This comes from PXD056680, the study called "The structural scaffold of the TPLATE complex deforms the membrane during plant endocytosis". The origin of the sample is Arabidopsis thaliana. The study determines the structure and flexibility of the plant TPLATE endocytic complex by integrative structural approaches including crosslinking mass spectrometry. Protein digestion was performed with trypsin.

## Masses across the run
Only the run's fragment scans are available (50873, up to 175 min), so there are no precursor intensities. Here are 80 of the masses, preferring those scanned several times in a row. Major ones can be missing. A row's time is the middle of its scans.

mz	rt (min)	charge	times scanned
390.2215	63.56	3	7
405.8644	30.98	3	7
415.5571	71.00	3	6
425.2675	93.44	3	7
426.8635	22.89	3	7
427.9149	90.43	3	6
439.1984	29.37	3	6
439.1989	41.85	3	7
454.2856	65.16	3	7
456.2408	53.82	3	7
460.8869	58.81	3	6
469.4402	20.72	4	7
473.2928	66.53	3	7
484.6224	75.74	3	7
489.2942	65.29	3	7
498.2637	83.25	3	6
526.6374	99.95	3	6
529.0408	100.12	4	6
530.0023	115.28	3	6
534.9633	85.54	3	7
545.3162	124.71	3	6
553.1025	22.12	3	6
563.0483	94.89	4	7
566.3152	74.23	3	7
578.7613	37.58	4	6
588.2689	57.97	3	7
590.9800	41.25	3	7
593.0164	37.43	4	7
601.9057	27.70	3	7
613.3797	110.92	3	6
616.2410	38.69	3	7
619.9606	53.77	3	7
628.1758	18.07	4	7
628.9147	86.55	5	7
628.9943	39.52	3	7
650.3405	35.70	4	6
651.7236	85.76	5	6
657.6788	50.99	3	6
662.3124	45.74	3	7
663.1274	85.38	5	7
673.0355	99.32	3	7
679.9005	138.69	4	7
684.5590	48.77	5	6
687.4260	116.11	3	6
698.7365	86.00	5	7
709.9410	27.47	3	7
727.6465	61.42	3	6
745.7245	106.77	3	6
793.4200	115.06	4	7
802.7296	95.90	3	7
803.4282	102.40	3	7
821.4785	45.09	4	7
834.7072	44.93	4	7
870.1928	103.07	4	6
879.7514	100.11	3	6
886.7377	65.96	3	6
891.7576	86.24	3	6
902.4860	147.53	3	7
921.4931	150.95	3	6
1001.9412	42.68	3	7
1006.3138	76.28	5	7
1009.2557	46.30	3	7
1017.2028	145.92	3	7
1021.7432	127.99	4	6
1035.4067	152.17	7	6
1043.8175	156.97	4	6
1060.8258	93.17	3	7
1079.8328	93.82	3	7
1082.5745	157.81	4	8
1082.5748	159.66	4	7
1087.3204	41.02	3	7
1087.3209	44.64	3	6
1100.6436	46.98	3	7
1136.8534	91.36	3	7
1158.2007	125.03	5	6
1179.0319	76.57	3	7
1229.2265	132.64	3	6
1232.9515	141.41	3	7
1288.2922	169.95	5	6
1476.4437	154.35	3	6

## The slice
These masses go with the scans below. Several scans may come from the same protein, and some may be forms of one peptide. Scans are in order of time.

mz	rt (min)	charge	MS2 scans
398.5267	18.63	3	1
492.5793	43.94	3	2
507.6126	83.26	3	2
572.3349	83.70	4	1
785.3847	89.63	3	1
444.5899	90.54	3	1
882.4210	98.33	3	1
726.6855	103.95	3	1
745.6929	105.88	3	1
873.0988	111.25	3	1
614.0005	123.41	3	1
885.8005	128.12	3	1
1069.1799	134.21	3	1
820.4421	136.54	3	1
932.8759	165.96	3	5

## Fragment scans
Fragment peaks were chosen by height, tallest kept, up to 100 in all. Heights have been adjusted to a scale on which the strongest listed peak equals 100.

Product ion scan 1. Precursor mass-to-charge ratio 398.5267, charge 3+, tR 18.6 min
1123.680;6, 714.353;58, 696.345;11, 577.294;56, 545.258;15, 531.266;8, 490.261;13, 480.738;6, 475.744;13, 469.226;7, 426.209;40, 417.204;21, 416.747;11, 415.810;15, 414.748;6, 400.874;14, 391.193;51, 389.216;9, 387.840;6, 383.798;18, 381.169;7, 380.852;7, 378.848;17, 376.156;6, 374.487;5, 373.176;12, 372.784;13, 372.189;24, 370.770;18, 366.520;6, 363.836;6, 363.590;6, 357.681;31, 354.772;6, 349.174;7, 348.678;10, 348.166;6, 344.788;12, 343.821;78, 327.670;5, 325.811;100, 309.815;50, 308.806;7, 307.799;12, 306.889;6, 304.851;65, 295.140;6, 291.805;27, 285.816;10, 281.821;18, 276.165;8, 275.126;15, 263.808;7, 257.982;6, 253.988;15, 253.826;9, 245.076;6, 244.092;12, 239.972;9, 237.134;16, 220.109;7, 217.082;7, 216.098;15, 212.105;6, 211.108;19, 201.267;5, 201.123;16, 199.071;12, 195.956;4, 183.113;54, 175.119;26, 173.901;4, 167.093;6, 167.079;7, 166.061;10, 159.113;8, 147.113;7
Fragment assignments:
| m/z | ion |
|---|---|
| 175.12 | y1 |
| 391.19 | y3 |
| 490.26 | y4 |
| 577.29 | y5 |
| 714.35 | y6 |
| 357.68 | y6++ |
| 426.21 | y7++ |
| 475.74 | y8++ |
| 244.09 | b2 |
| 696.35 | y6-H2O |
| 348.68 | y6-H2O++ |
| 417.20 | y7-H2O++ |
| 216.10 | a2 |
Possible identities: {"NEVHHSVSER": "confident, 99%"}
Source protein: DNA-directed RNA polymerases II, IV and V subunit 9A (NRPB9A, Q6NLH0)

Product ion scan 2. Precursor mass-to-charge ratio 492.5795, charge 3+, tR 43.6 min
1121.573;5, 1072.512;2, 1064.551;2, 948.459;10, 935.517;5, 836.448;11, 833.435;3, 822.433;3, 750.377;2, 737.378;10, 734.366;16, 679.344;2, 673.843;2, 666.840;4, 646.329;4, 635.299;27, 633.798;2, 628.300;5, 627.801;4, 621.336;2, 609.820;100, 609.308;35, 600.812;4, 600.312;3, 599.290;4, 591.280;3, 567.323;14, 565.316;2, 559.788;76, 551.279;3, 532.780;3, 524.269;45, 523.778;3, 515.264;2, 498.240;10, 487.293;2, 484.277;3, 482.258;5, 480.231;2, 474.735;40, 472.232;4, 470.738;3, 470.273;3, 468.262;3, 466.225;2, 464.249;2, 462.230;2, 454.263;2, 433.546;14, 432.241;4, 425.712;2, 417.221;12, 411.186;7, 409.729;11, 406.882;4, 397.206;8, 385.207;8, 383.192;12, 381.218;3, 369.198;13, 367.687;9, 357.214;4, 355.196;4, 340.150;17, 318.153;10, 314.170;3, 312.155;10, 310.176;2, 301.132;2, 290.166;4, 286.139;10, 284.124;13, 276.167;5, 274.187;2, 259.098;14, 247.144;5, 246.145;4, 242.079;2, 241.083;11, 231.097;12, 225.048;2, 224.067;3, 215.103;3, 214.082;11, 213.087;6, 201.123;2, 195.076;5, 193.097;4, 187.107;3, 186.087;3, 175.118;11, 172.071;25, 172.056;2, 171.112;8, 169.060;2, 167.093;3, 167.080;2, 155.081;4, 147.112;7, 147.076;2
Fragment assignments:
| m/z | ion |
|---|---|
| 175.12 | y1 |
| 369.20 | y2 |
| 498.24 | y3 |
| 635.30 | y4 |
| 318.15 | y4++ |
| 734.37 | y5 |
| 367.69 | y5++ |
| 833.44 | y6 |
| 417.22 | y6++ |
| 948.46 | y7 |
| 474.74 | y7++ |
| 524.27 | y8++ |
| 559.79 | y9++ |
| 673.84 | y11++ |
| 480.23 | y3-H2O |
| 466.23 | y7-NH3++ |
| 515.26 | y8-H2O++ |
| 551.28 | y9-NH3++ |
| 600.31 | y10-H2O++ |
| 600.81 | y10-NH3++ |
| 241.08 | b2-H2O |
| 340.15 | b3-H2O |
| 411.19 | b4-H2O |
| 231.10 | a2 |
| 171.11 | internal VA |
| 187.11 | internal VD-CO |
| 215.10 | internal VD |
| 286.14 | internal AVD |
| 314.17 | internal VDV |
| 385.21 | internal VAVD |
Possible identities: {"EEVAVDVVHEH[Carbamidomethyl]R": "fairly confident, 90%"}
Source protein: hypothetical protein (AT9943_LOCUS21226, A0A7G2FK04)

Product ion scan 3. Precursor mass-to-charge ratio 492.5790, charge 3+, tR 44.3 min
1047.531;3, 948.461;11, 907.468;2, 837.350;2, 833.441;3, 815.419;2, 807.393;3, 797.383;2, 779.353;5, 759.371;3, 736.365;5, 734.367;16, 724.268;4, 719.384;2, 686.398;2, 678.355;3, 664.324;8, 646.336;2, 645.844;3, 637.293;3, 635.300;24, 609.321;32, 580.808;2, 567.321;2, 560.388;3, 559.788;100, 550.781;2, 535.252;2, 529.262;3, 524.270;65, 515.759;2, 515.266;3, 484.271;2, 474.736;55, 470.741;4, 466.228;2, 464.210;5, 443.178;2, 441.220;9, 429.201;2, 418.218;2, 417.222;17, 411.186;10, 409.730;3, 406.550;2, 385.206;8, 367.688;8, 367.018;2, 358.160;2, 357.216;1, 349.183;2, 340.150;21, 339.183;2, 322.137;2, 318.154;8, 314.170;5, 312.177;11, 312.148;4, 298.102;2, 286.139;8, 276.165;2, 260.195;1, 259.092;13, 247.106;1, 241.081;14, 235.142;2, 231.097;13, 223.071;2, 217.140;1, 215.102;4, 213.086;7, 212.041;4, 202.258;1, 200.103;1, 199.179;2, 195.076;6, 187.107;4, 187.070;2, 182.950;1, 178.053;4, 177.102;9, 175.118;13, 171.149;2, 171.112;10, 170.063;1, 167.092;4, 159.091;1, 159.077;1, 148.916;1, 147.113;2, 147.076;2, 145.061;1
The same precursor as scan 2. A modification may sit on another residue here, which would move the fragments between the two sites. Shared peaks include that scan's y5, y5++, y6, y6++, y7, y7++, y8++ and y9++.
Fragment assignments:
| m/z | ion |
|---|---|
| 175.12 | y1 |
| 312.18 | y2 |
| 441.22 | y3 |
| 635.30 | y4 |
| 318.15 | y4++ |
| 734.37 | y5 |
| 367.69 | y5++ |
| 833.44 | y6 |
| 417.22 | y6++ |
| 948.46 | y7 |
| 474.74 | y7++ |
| 1047.53 | y8 |
| 524.27 | y8++ |
| 559.79 | y9++ |
| 609.32 | y10++ |
| 406.55 | y10+++ |
| 259.09 | b2 |
| 358.16 | b3 |
| 429.20 | b4 |
| 815.42 | y6-H2O |
| 515.27 | y8-H2O++ |
| 515.76 | y8-NH3++ |
| 550.78 | y9-H2O++ |
| 241.08 | b2-H2O |
| 340.15 | b3-H2O |
| 411.19 | b4-H2O |
| 231.10 | a2 |
| 171.11 | internal VA |
| 187.11 | internal VD-CO |
| 215.10 | internal VD |
| 286.14 | internal AVD |
| 314.17 | internal VDV |
| 385.21 | internal VAVD |
Possible identities: {"EEVAVDVVH[Carbamidomethyl]EHR": "fairly confident, 90%"}
Source protein: hypothetical protein (AT9943_LOCUS21226, A0A7G2FK04)

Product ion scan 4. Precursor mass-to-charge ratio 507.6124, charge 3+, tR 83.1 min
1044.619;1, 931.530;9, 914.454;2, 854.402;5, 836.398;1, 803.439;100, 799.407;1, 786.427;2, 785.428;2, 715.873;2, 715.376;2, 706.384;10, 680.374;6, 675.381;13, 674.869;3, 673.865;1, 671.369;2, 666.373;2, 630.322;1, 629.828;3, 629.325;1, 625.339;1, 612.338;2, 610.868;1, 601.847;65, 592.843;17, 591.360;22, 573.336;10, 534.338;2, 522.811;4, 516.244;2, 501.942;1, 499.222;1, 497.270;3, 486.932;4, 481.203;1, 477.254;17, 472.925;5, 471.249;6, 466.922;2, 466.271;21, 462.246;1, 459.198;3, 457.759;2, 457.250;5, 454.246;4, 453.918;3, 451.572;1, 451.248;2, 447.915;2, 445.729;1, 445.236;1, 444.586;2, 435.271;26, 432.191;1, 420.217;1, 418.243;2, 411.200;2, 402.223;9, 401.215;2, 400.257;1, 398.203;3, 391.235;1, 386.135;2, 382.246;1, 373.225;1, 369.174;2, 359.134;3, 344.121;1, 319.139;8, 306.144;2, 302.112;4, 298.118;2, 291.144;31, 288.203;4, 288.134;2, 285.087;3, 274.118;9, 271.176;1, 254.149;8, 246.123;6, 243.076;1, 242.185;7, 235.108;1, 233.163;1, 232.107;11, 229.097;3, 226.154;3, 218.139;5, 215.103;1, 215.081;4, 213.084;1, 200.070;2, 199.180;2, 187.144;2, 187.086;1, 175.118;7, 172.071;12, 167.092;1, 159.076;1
Fragment assignments:
| m/z | ion |
|---|---|
| 175.12 | y1 |
| 288.20 | y2 |
| 435.27 | y3 |
| 218.14 | y3++ |
| 534.34 | y4 |
| 591.36 | y5 |
| 706.38 | y6 |
| 803.44 | y7 |
| 402.22 | y7++ |
| 931.53 | y8 |
| 466.27 | y8++ |
| 1044.62 | y9 |
| 522.81 | y9++ |
| 573.34 | y10++ |
| 601.85 | y11++ |
| 675.38 | y12++ |
| 172.07 | b1 |
| 319.14 | b2 |
| 271.18 | y2-NH3 |
| 418.24 | y3-NH3 |
| 785.43 | y7-H2O |
| 457.76 | y8-NH3++ |
| 592.84 | y11-H2O++ |
| 666.37 | y12-H2O++ |
| 302.11 | b2-NH3 |
| 359.13 | b3-NH3 |
| 459.20 | b4-H2O |
| 291.14 | a2 |
| 159.08 | internal GT |
| 226.15 | internal KP |
| 242.19 | internal IK |
| 288.13 | internal FGT-H2O |
| 306.14 | internal FGT |
| 369.17 | internal PDGV |
| 398.20 | internal KPDG |
| 400.26 | internal GTIK |
| 516.24 | internal PDGVF |
| 629.33 | internal PDGVFL |
Possible identities: {"[Carbamidomethyl]-NFGTIKPDGVFLR": "fairly confident, 85%"}
Source protein: hypothetical protein (AT9943_LOCUS21226, A0A7G2FK04)

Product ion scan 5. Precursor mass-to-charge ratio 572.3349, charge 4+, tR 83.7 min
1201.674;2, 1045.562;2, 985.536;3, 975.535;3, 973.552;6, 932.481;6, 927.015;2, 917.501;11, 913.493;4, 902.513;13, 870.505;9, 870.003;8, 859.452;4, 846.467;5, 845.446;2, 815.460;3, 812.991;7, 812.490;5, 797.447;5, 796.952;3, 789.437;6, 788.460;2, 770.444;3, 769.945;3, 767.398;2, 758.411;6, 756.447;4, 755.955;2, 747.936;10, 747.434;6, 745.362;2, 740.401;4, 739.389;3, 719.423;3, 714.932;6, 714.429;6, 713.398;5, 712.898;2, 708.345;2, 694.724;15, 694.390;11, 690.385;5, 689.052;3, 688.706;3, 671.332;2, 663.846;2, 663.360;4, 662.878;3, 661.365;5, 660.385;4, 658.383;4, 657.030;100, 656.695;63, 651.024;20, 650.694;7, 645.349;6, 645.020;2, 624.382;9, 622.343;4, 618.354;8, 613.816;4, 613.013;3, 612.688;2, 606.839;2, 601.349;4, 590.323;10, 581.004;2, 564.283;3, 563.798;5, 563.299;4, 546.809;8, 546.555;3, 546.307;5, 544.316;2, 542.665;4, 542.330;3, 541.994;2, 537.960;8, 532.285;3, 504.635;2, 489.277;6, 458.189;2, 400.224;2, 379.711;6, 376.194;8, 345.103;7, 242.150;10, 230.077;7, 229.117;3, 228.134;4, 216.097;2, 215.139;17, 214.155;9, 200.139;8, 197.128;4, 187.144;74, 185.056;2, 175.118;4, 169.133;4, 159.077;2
Fragment assignments: nothing assigned
Possible identities: none found

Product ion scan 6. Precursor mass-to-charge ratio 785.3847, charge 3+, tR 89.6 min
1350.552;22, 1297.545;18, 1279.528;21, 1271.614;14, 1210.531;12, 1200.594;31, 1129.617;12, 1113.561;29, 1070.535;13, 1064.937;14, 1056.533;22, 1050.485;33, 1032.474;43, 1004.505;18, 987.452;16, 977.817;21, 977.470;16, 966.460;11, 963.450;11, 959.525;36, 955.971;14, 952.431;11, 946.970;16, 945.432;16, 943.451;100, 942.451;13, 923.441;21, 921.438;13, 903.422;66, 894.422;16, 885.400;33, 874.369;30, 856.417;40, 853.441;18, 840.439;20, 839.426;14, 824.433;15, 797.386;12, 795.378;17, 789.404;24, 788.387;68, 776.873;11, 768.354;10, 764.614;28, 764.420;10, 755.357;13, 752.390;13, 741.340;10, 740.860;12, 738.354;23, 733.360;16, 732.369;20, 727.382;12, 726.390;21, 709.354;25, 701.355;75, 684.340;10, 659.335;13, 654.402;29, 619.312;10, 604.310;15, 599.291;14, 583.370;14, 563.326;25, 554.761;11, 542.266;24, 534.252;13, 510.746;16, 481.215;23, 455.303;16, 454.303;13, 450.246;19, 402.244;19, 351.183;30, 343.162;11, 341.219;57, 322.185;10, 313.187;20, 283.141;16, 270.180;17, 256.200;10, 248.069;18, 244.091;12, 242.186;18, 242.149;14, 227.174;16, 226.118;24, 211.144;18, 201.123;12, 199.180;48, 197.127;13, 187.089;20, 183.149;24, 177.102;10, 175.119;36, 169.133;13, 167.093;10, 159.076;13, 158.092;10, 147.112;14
Fragment assignments:
| m/z | ion |
|---|---|
| 175.12 | y1 |
| 709.35 | y5 |
| 856.42 | y6 |
| 943.45 | y7 |
| 1056.53 | y8 |
| 1113.56 | y9 |
| 1200.59 | y10 |
| 1271.61 | y11 |
| 322.19 | b3 |
| 450.25 | b4 |
| 563.33 | b5 |
| 726.39 | b6 |
| 840.44 | b7 |
| 542.27 | b9++ |
| 952.43 | b17++ |
| 158.09 | y1-NH3 |
| 740.86 | b14-H2O++ |
Possible identities: {"AIHQIYNQDASGLSFEELYR": "confident, 99%"}
Source protein: Cullin-3A (CUL3A, Q9ZVH4)

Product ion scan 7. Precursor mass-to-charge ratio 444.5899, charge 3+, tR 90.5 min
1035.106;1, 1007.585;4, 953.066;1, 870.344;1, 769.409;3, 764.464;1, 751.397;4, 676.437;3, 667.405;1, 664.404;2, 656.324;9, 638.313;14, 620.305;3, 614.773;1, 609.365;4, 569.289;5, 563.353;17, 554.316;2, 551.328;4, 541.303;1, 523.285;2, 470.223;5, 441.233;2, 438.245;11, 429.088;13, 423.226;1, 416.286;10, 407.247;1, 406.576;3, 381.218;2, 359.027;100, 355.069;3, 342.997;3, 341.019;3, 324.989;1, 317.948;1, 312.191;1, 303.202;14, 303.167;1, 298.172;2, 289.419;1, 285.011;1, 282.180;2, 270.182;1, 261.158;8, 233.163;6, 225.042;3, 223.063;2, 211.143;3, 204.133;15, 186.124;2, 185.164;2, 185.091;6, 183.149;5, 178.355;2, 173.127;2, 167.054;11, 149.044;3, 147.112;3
Fragment assignments:
| m/z | ion |
|---|---|
| 147.11 | y1 |
| 204.13 | y2 |
| 416.29 | y4 |
| 563.35 | y5 |
| 282.18 | y5++ |
| 676.44 | y6 |
| 186.12 | y2-H2O |
| 270.18 | internal VLG |
Possible identities: {"HKQDFLFVLGK": "leaning, 70%"}
Source protein: Transducin/WD40 repeat-like superfamily protein (DAW1, F4JN30), if the peptide is right

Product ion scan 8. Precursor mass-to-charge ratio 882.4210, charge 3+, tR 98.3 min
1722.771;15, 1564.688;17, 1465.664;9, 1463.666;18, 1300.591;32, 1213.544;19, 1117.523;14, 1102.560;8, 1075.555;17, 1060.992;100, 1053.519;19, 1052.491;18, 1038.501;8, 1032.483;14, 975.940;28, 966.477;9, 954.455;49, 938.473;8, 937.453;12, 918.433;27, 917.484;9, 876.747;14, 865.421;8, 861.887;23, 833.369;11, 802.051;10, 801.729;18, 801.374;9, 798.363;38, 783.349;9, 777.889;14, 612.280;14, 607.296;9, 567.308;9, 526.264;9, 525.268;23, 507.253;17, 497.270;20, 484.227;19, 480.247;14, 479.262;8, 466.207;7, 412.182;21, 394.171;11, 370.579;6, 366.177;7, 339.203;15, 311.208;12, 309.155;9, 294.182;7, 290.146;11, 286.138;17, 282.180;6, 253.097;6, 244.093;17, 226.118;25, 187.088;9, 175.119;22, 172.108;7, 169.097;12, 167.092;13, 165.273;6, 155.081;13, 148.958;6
Fragment assignments:
| m/z | ion |
|---|---|
| 175.12 | y1 |
| 290.15 | y2 |
| 484.23 | y3 |
| 612.28 | y4 |
| 798.36 | y5 |
| 954.46 | y7 |
| 1053.52 | y8 |
| 1213.54 | y9 |
| 1300.59 | y10 |
| 1463.67 | y11 |
| 1564.69 | y12 |
| 833.37 | y13++ |
| 1722.77 | y14 |
| 861.89 | y14++ |
| 918.43 | y15++ |
| 975.94 | y16++ |
| 1032.48 | y17++ |
| 1060.99 | y18++ |
| 1117.52 | y19++ |
| 244.09 | b3 |
| 412.18 | b5 |
| 525.27 | b6 |
| 1052.49 | y18-NH3++ |
| 394.17 | b5-H2O |
| 507.25 | b6-H2O |
| 497.27 | a6 |
| 876.75 | prec-NH3+++ |
| 155.08 | internal GP |
| 169.10 | internal PA |
| 226.12 | internal GPA |
| 282.18 | internal PAI |
| 286.14 | internal GID |
| 339.20 | internal GPAI |
Possible identities: {"GEGPAIGIDLGTTYSC[Carbamidomethyl]VGVWQH[Carbamidomethyl]DR": "fairly confident, 90%"}
Source protein: Heat shock 70 kDa protein 1 (HSP70-1, P22953) (or a close relative)

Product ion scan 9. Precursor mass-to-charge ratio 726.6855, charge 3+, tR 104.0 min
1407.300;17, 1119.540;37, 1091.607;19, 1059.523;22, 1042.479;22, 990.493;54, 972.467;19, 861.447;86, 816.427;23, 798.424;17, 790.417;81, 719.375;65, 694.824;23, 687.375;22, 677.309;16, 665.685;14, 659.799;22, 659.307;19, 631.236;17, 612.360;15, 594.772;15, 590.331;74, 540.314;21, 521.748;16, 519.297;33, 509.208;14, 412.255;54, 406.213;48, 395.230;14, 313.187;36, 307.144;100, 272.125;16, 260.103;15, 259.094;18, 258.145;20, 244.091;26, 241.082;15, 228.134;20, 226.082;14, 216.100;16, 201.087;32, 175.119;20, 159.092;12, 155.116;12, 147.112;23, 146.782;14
Fragment assignments:
| m/z | ion |
|---|---|
| 147.11 | y1 |
| 307.14 | y2 |
| 406.21 | y3 |
| 519.30 | y4 |
| 590.33 | y5 |
| 719.38 | y6 |
| 790.42 | y7 |
| 861.45 | y8 |
| 990.49 | y9 |
| 1119.54 | y10 |
| 313.19 | b3 |
| 412.26 | b4 |
| 540.31 | b5 |
| 687.38 | b6 |
| 816.43 | b7 |
| 1059.52 | b9 |
| 395.23 | b4-NH3 |
| 798.42 | b7-H2O |
| 1042.48 | b9-NH3 |
| 201.09 | internal EA |
| 216.10 | internal EN-CO |
| 226.08 | internal EN-H2O |
| 228.13 | internal VQ |
| 241.08 | internal EE-H2O |
| 244.09 | internal EN |
| 259.09 | internal EE |
| 272.13 | internal EAA |
Possible identities: {"QALVQFENEEEAAEALVC[Carbamidomethyl]K": "confident, 99%"}
Source protein: Polypyrimidine tract-binding protein homolog 3 (At1g43190, Q6ICX4)

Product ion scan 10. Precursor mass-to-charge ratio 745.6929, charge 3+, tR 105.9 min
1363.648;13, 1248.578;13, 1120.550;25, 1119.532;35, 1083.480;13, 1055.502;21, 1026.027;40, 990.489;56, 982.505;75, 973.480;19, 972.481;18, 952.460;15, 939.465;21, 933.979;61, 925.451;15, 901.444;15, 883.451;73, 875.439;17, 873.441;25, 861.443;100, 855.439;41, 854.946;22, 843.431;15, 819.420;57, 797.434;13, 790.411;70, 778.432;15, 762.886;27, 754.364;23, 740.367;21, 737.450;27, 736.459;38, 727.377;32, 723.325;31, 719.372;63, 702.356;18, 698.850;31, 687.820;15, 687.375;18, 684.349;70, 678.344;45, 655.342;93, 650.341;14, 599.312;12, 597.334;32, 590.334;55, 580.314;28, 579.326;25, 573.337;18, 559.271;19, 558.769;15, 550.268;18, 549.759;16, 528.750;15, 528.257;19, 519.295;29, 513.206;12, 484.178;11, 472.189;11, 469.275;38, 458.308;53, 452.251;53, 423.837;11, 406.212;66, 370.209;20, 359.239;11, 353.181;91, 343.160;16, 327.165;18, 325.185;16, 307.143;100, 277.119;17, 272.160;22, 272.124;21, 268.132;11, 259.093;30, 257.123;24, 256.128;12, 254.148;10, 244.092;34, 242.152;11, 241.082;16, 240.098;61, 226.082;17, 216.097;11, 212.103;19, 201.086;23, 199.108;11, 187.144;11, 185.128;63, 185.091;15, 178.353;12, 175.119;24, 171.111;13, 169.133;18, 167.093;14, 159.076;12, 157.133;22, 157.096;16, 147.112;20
Compared with scan 9, this peptide measures about 57.02 Da heavier. The peaks in common include that scan's y3, y4, y5, y6, y7, y8, y9 and y10. Shifted by that mass: that scan's b3 to 370.21, b4 to 469.28, b5 to 597.33, b7 to 873.44.
Fragment assignments:
| m/z | ion |
|---|---|
| 147.11 | y1 |
| 307.14 | y2 |
| 406.21 | y3 |
| 519.30 | y4 |
| 590.33 | y5 |
| 719.37 | y6 |
| 790.41 | y7 |
| 861.44 | y8 |
| 990.49 | y9 |
| 1119.53 | y10 |
| 1248.58 | y11 |
| 257.12 | b2 |
| 370.21 | b3 |
| 469.28 | b4 |
| 597.33 | b5 |
| 873.44 | b7 |
| 702.36 | y6-NH3 |
| 843.43 | y8-H2O |
| 972.48 | y9-H2O |
| 240.10 | b2-NH3 |
| 353.18 | b3-NH3 |
| 452.25 | b4-NH3 |
| 579.33 | b5-H2O |
| 580.31 | b5-NH3 |
| 727.38 | b6-NH3 |
| 855.44 | b7-H2O |
| 272.12 | internal EAA |
| 343.16 | internal AAEA |
| 973.48 | y9-H2O M+1 |
Possible identities: {"[Carbamidomethyl]-QALVQFENEEEAAEALVC[Carbamidomethyl]K": "tentative, 55%"}
Source protein: Polypyrimidine tract-binding protein homolog 3 (At1g43190, Q6ICX4), if the peptide is right

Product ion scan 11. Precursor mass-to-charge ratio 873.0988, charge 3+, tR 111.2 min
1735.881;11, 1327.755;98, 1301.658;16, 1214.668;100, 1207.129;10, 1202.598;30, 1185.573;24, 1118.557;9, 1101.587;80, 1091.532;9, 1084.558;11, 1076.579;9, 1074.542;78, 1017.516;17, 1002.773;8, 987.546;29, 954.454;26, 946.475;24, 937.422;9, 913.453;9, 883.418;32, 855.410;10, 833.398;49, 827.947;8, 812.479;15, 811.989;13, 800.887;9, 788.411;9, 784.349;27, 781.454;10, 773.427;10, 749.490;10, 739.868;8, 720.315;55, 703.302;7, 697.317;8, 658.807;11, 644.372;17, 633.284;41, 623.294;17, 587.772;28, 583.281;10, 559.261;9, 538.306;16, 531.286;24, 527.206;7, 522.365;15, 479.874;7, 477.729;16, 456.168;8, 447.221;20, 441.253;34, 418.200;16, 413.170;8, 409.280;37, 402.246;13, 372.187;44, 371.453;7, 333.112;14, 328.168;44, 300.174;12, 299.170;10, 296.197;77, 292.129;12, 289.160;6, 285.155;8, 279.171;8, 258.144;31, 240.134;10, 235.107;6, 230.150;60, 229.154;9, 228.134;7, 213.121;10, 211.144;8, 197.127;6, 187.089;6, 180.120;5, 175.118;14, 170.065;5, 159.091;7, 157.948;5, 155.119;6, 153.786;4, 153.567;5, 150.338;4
Fragment assignments:
| m/z | ion |
|---|---|
| 447.22 | y4 |
| 633.28 | y6 |
| 720.32 | y7 |
| 833.40 | y8 |
| 946.48 | y9 |
| 1017.52 | y10 |
| 1074.54 | y11 |
| 1202.60 | y12 |
| 1301.66 | y13 |
| 258.14 | b2 |
| 372.19 | b3 |
| 784.35 | b7 |
| 883.42 | b8 |
| 954.45 | b9 |
| 187.09 | y3-NH3++ |
| 1185.57 | y12-NH3 |
| 240.13 | b2-H2O |
| 937.42 | b9-NH3 |
| 230.15 | a2 |
| 285.16 | internal VQG |
| 292.13 | internal AYG |
| 299.17 | internal AVQ |
Possible identities: {"[Carbamidomethyl]-SINPDEAVAYGAAVQGAILSGEGNEK": "tentative, 55%"}
Source protein: Heat shock 70 kDa protein 1 (HSP70-1, P22953), if the peptide is right

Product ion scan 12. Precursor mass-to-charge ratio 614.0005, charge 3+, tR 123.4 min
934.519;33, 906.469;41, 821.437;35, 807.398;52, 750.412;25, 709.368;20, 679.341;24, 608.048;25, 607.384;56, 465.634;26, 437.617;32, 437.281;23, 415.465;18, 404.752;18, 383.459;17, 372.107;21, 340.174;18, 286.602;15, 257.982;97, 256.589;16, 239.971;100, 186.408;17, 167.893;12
Fragment assignments:
| m/z | ion |
|---|---|
| 750.41 | y6 |
| 821.44 | y7 |
| 934.52 | y8 |
| 679.34 | b5 |
| 340.17 | b5++ |
| 807.40 | b6 |
| 906.47 | b7 |
Possible identities: {"[Carbamidomethyl]-HEIIEQVLAIEDVFK": "doubtful, 20%", "H[Carbamidomethyl]EIIEQVLAIEDVFK": "doubtful, 10%"}
Source protein: Radical SAM superfamily protein (At2g39670, F4IVY6), if the peptide is right

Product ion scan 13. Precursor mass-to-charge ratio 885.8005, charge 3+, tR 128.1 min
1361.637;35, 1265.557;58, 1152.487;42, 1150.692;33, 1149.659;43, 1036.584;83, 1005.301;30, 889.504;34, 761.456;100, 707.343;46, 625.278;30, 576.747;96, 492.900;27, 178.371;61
Fragment assignments:
| m/z | ion |
|---|---|
| 761.46 | y7 |
| 889.50 | y8 |
| 1036.58 | y9 |
| 1149.66 | y10 |
| 707.34 | b6 |
| 1152.49 | b10 |
| 576.75 | b10++ |
| 1265.56 | b11 |
| 1361.64 | b12-NH3 |
Possible identities: {"NVGH[Carbamidomethyl]EISENDLLQLFQPFGVITK": "doubtful, 25%", "NVGHE[Carbamidomethyl]ISENDLLQLFQPFGVITK": "doubtful, 5%"}
Source protein: Polypyrimidine tract-binding protein homolog 3 (At1g43190, Q6ICX4), if the peptide is right

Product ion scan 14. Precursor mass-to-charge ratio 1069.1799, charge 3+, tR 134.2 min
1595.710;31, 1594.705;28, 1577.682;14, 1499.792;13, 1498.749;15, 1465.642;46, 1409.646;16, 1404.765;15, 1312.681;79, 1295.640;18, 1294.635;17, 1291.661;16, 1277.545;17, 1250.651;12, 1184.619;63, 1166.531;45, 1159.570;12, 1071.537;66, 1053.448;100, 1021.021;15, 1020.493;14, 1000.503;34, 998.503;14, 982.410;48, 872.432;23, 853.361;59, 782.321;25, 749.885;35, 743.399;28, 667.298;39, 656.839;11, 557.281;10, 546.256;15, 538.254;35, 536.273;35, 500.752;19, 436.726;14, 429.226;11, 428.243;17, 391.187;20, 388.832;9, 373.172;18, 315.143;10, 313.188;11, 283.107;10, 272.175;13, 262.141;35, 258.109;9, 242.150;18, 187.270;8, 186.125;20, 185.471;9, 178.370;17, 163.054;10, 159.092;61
Fragment assignments:
| m/z | ion |
|---|---|
| 262.14 | y2 |
| 391.19 | y3 |
| 538.25 | y4 |
| 667.30 | y5 |
| 782.32 | y6 |
| 853.36 | y7 |
| 982.41 | y8 |
| 1053.45 | y9 |
| 1166.53 | y10 |
| 1465.64 | y13 |
| 1594.71 | y14 |
| 186.13 | b1 |
| 428.24 | b3 |
| 743.40 | b6 |
| 872.43 | b7 |
| 436.73 | b7++ |
| 1000.50 | b8 |
| 500.75 | b8++ |
| 1071.54 | b9 |
| 536.27 | b9++ |
| 1184.62 | b10 |
| 1312.68 | b11 |
| 656.84 | b11++ |
| 1498.75 | b12 |
| 749.89 | b12++ |
| 1020.49 | b17++ |
| 373.17 | y3-H2O |
| 1277.55 | y11-NH3 |
| 1577.68 | y14-NH3 |
| 1295.64 | b11-NH3 |
| 242.15 | internal IQ |
| 258.11 | internal EQ |
| 313.19 | internal QAI |
| 159.09 | immonium W |
| 1595.71 | y14 M+1 |
Possible identities: {"[Carbamidomethyl]-KIEDSIEQAIQWLEGNQLAEADEFEDK": "leaning, 75%", "K[Carbamidomethyl]IEDSIEQAIQWLEGNQLAEADEFEDK": "doubtful, 10%"}
Source protein: Heat shock 70 kDa protein 1 (HSP70-1, P22953)

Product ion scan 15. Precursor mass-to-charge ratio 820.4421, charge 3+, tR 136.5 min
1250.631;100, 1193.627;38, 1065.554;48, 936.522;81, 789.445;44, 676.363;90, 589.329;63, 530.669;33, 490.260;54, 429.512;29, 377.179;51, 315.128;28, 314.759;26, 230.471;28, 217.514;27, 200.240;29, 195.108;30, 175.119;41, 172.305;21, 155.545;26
Fragment assignments:
| m/z | ion |
|---|---|
| 175.12 | y1 |
| 377.18 | y3 |
| 490.26 | y4 |
| 589.33 | y5 |
| 676.36 | y6 |
| 789.45 | y7 |
| 936.52 | y8 |
| 1065.55 | y9 |
| 1193.63 | y10 |
| 1250.63 | y11 |
| 315.13 | internal GQE |
Possible identities: {"SAPSLAVVGVTGAVGQEFLSVLSDR": "fairly confident, 90%"}
Source protein: aspartate-semialdehyde dehydrogenase (Q9LQU9)

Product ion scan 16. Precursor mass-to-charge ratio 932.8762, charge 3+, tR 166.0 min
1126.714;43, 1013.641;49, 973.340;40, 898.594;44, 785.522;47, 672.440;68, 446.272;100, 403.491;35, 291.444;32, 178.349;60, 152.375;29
Fragment assignments:
| m/z | ion |
|---|---|
| 446.27 | y4 |
| 672.44 | y6 |
| 785.52 | y7 |
| 898.59 | y8 |
| 1013.64 | y9 |
| 1126.71 | y10 |
Possible identities: {"GLQFASFVVQFYGLLLDLLLLGLTR": "fairly confident, 90%"}
Source protein: Pre-mRNA-processing-splicing factor 8A (PRP8A, Q9SSD2)

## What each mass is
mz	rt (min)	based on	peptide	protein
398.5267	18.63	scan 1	NEVHHSVSER	NRPB9A
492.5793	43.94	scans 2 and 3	EEVAVDVVHEH[Carbamidomethyl]R	hypothetical protein (A0A7G2FK04)
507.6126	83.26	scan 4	[Carbamidomethyl]-NFGTIKPDGVFLR	hypothetical protein (A0A7G2FK04)
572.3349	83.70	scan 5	unassigned	-
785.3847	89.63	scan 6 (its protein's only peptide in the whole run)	AIHQIYNQDASGLSFEELYR	CUL3A (rests on one peptide)
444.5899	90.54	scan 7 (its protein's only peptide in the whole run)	HKQDFLFVLGK (uncertain)	DAW1, if the peptide is right (rests on one peptide)
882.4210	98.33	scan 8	GEGPAIGIDLGTTYSC[Carbamidomethyl]VGVWQH[Carbamidomethyl]DR	HSP70-1 (or a close relative)
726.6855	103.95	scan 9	QALVQFENEEEAAEALVC[Carbamidomethyl]K	At1g43190
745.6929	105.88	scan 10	[Carbamidomethyl]-QALVQFENEEEAAEALVC[Carbamidomethyl]K (uncertain)	At1g43190, if the peptide is right
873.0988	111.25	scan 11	[Carbamidomethyl]-SINPDEAVAYGAAVQGAILSGEGNEK (uncertain)	HSP70-1, if the peptide is right
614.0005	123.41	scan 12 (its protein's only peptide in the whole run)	[Carbamidomethyl]-HEIIEQVLAIEDVFK (only a guess)	Radical SAM superfamily protein (F4IVY6), if the peptide is right (rests on one peptide)
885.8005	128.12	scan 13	NVGH[Carbamidomethyl]EISENDLLQLFQPFGVITK (only a guess)	At1g43190, if the peptide is right
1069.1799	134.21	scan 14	[Carbamidomethyl]-KIEDSIEQAIQWLEGNQLAEADEFEDK (site uncertain)	HSP70-1
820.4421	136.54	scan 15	SAPSLAVVGVTGAVGQEFLSVLSDR	aspartate-semialdehyde dehydrogenase (Q9LQU9)
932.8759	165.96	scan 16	GLQFASFVVQFYGLLLDLLLLGLTR	PRP8A

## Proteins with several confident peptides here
- Scans 2, 3 and 4: 2 peptides of hypothetical protein (AT9943_LOCUS21226, A0A7G2FK04). These scans cover residues 211-222 and 338-350 of its 437 residues.
- Scans 8 and 14: 2 peptides of Heat shock 70 kDa protein 1 (HSP70-1, P22953). These scans cover residues 5-28 and 575-601 of its 651 residues. 1 of the peptides could also come from a close relative. Scan 11 may belong here too.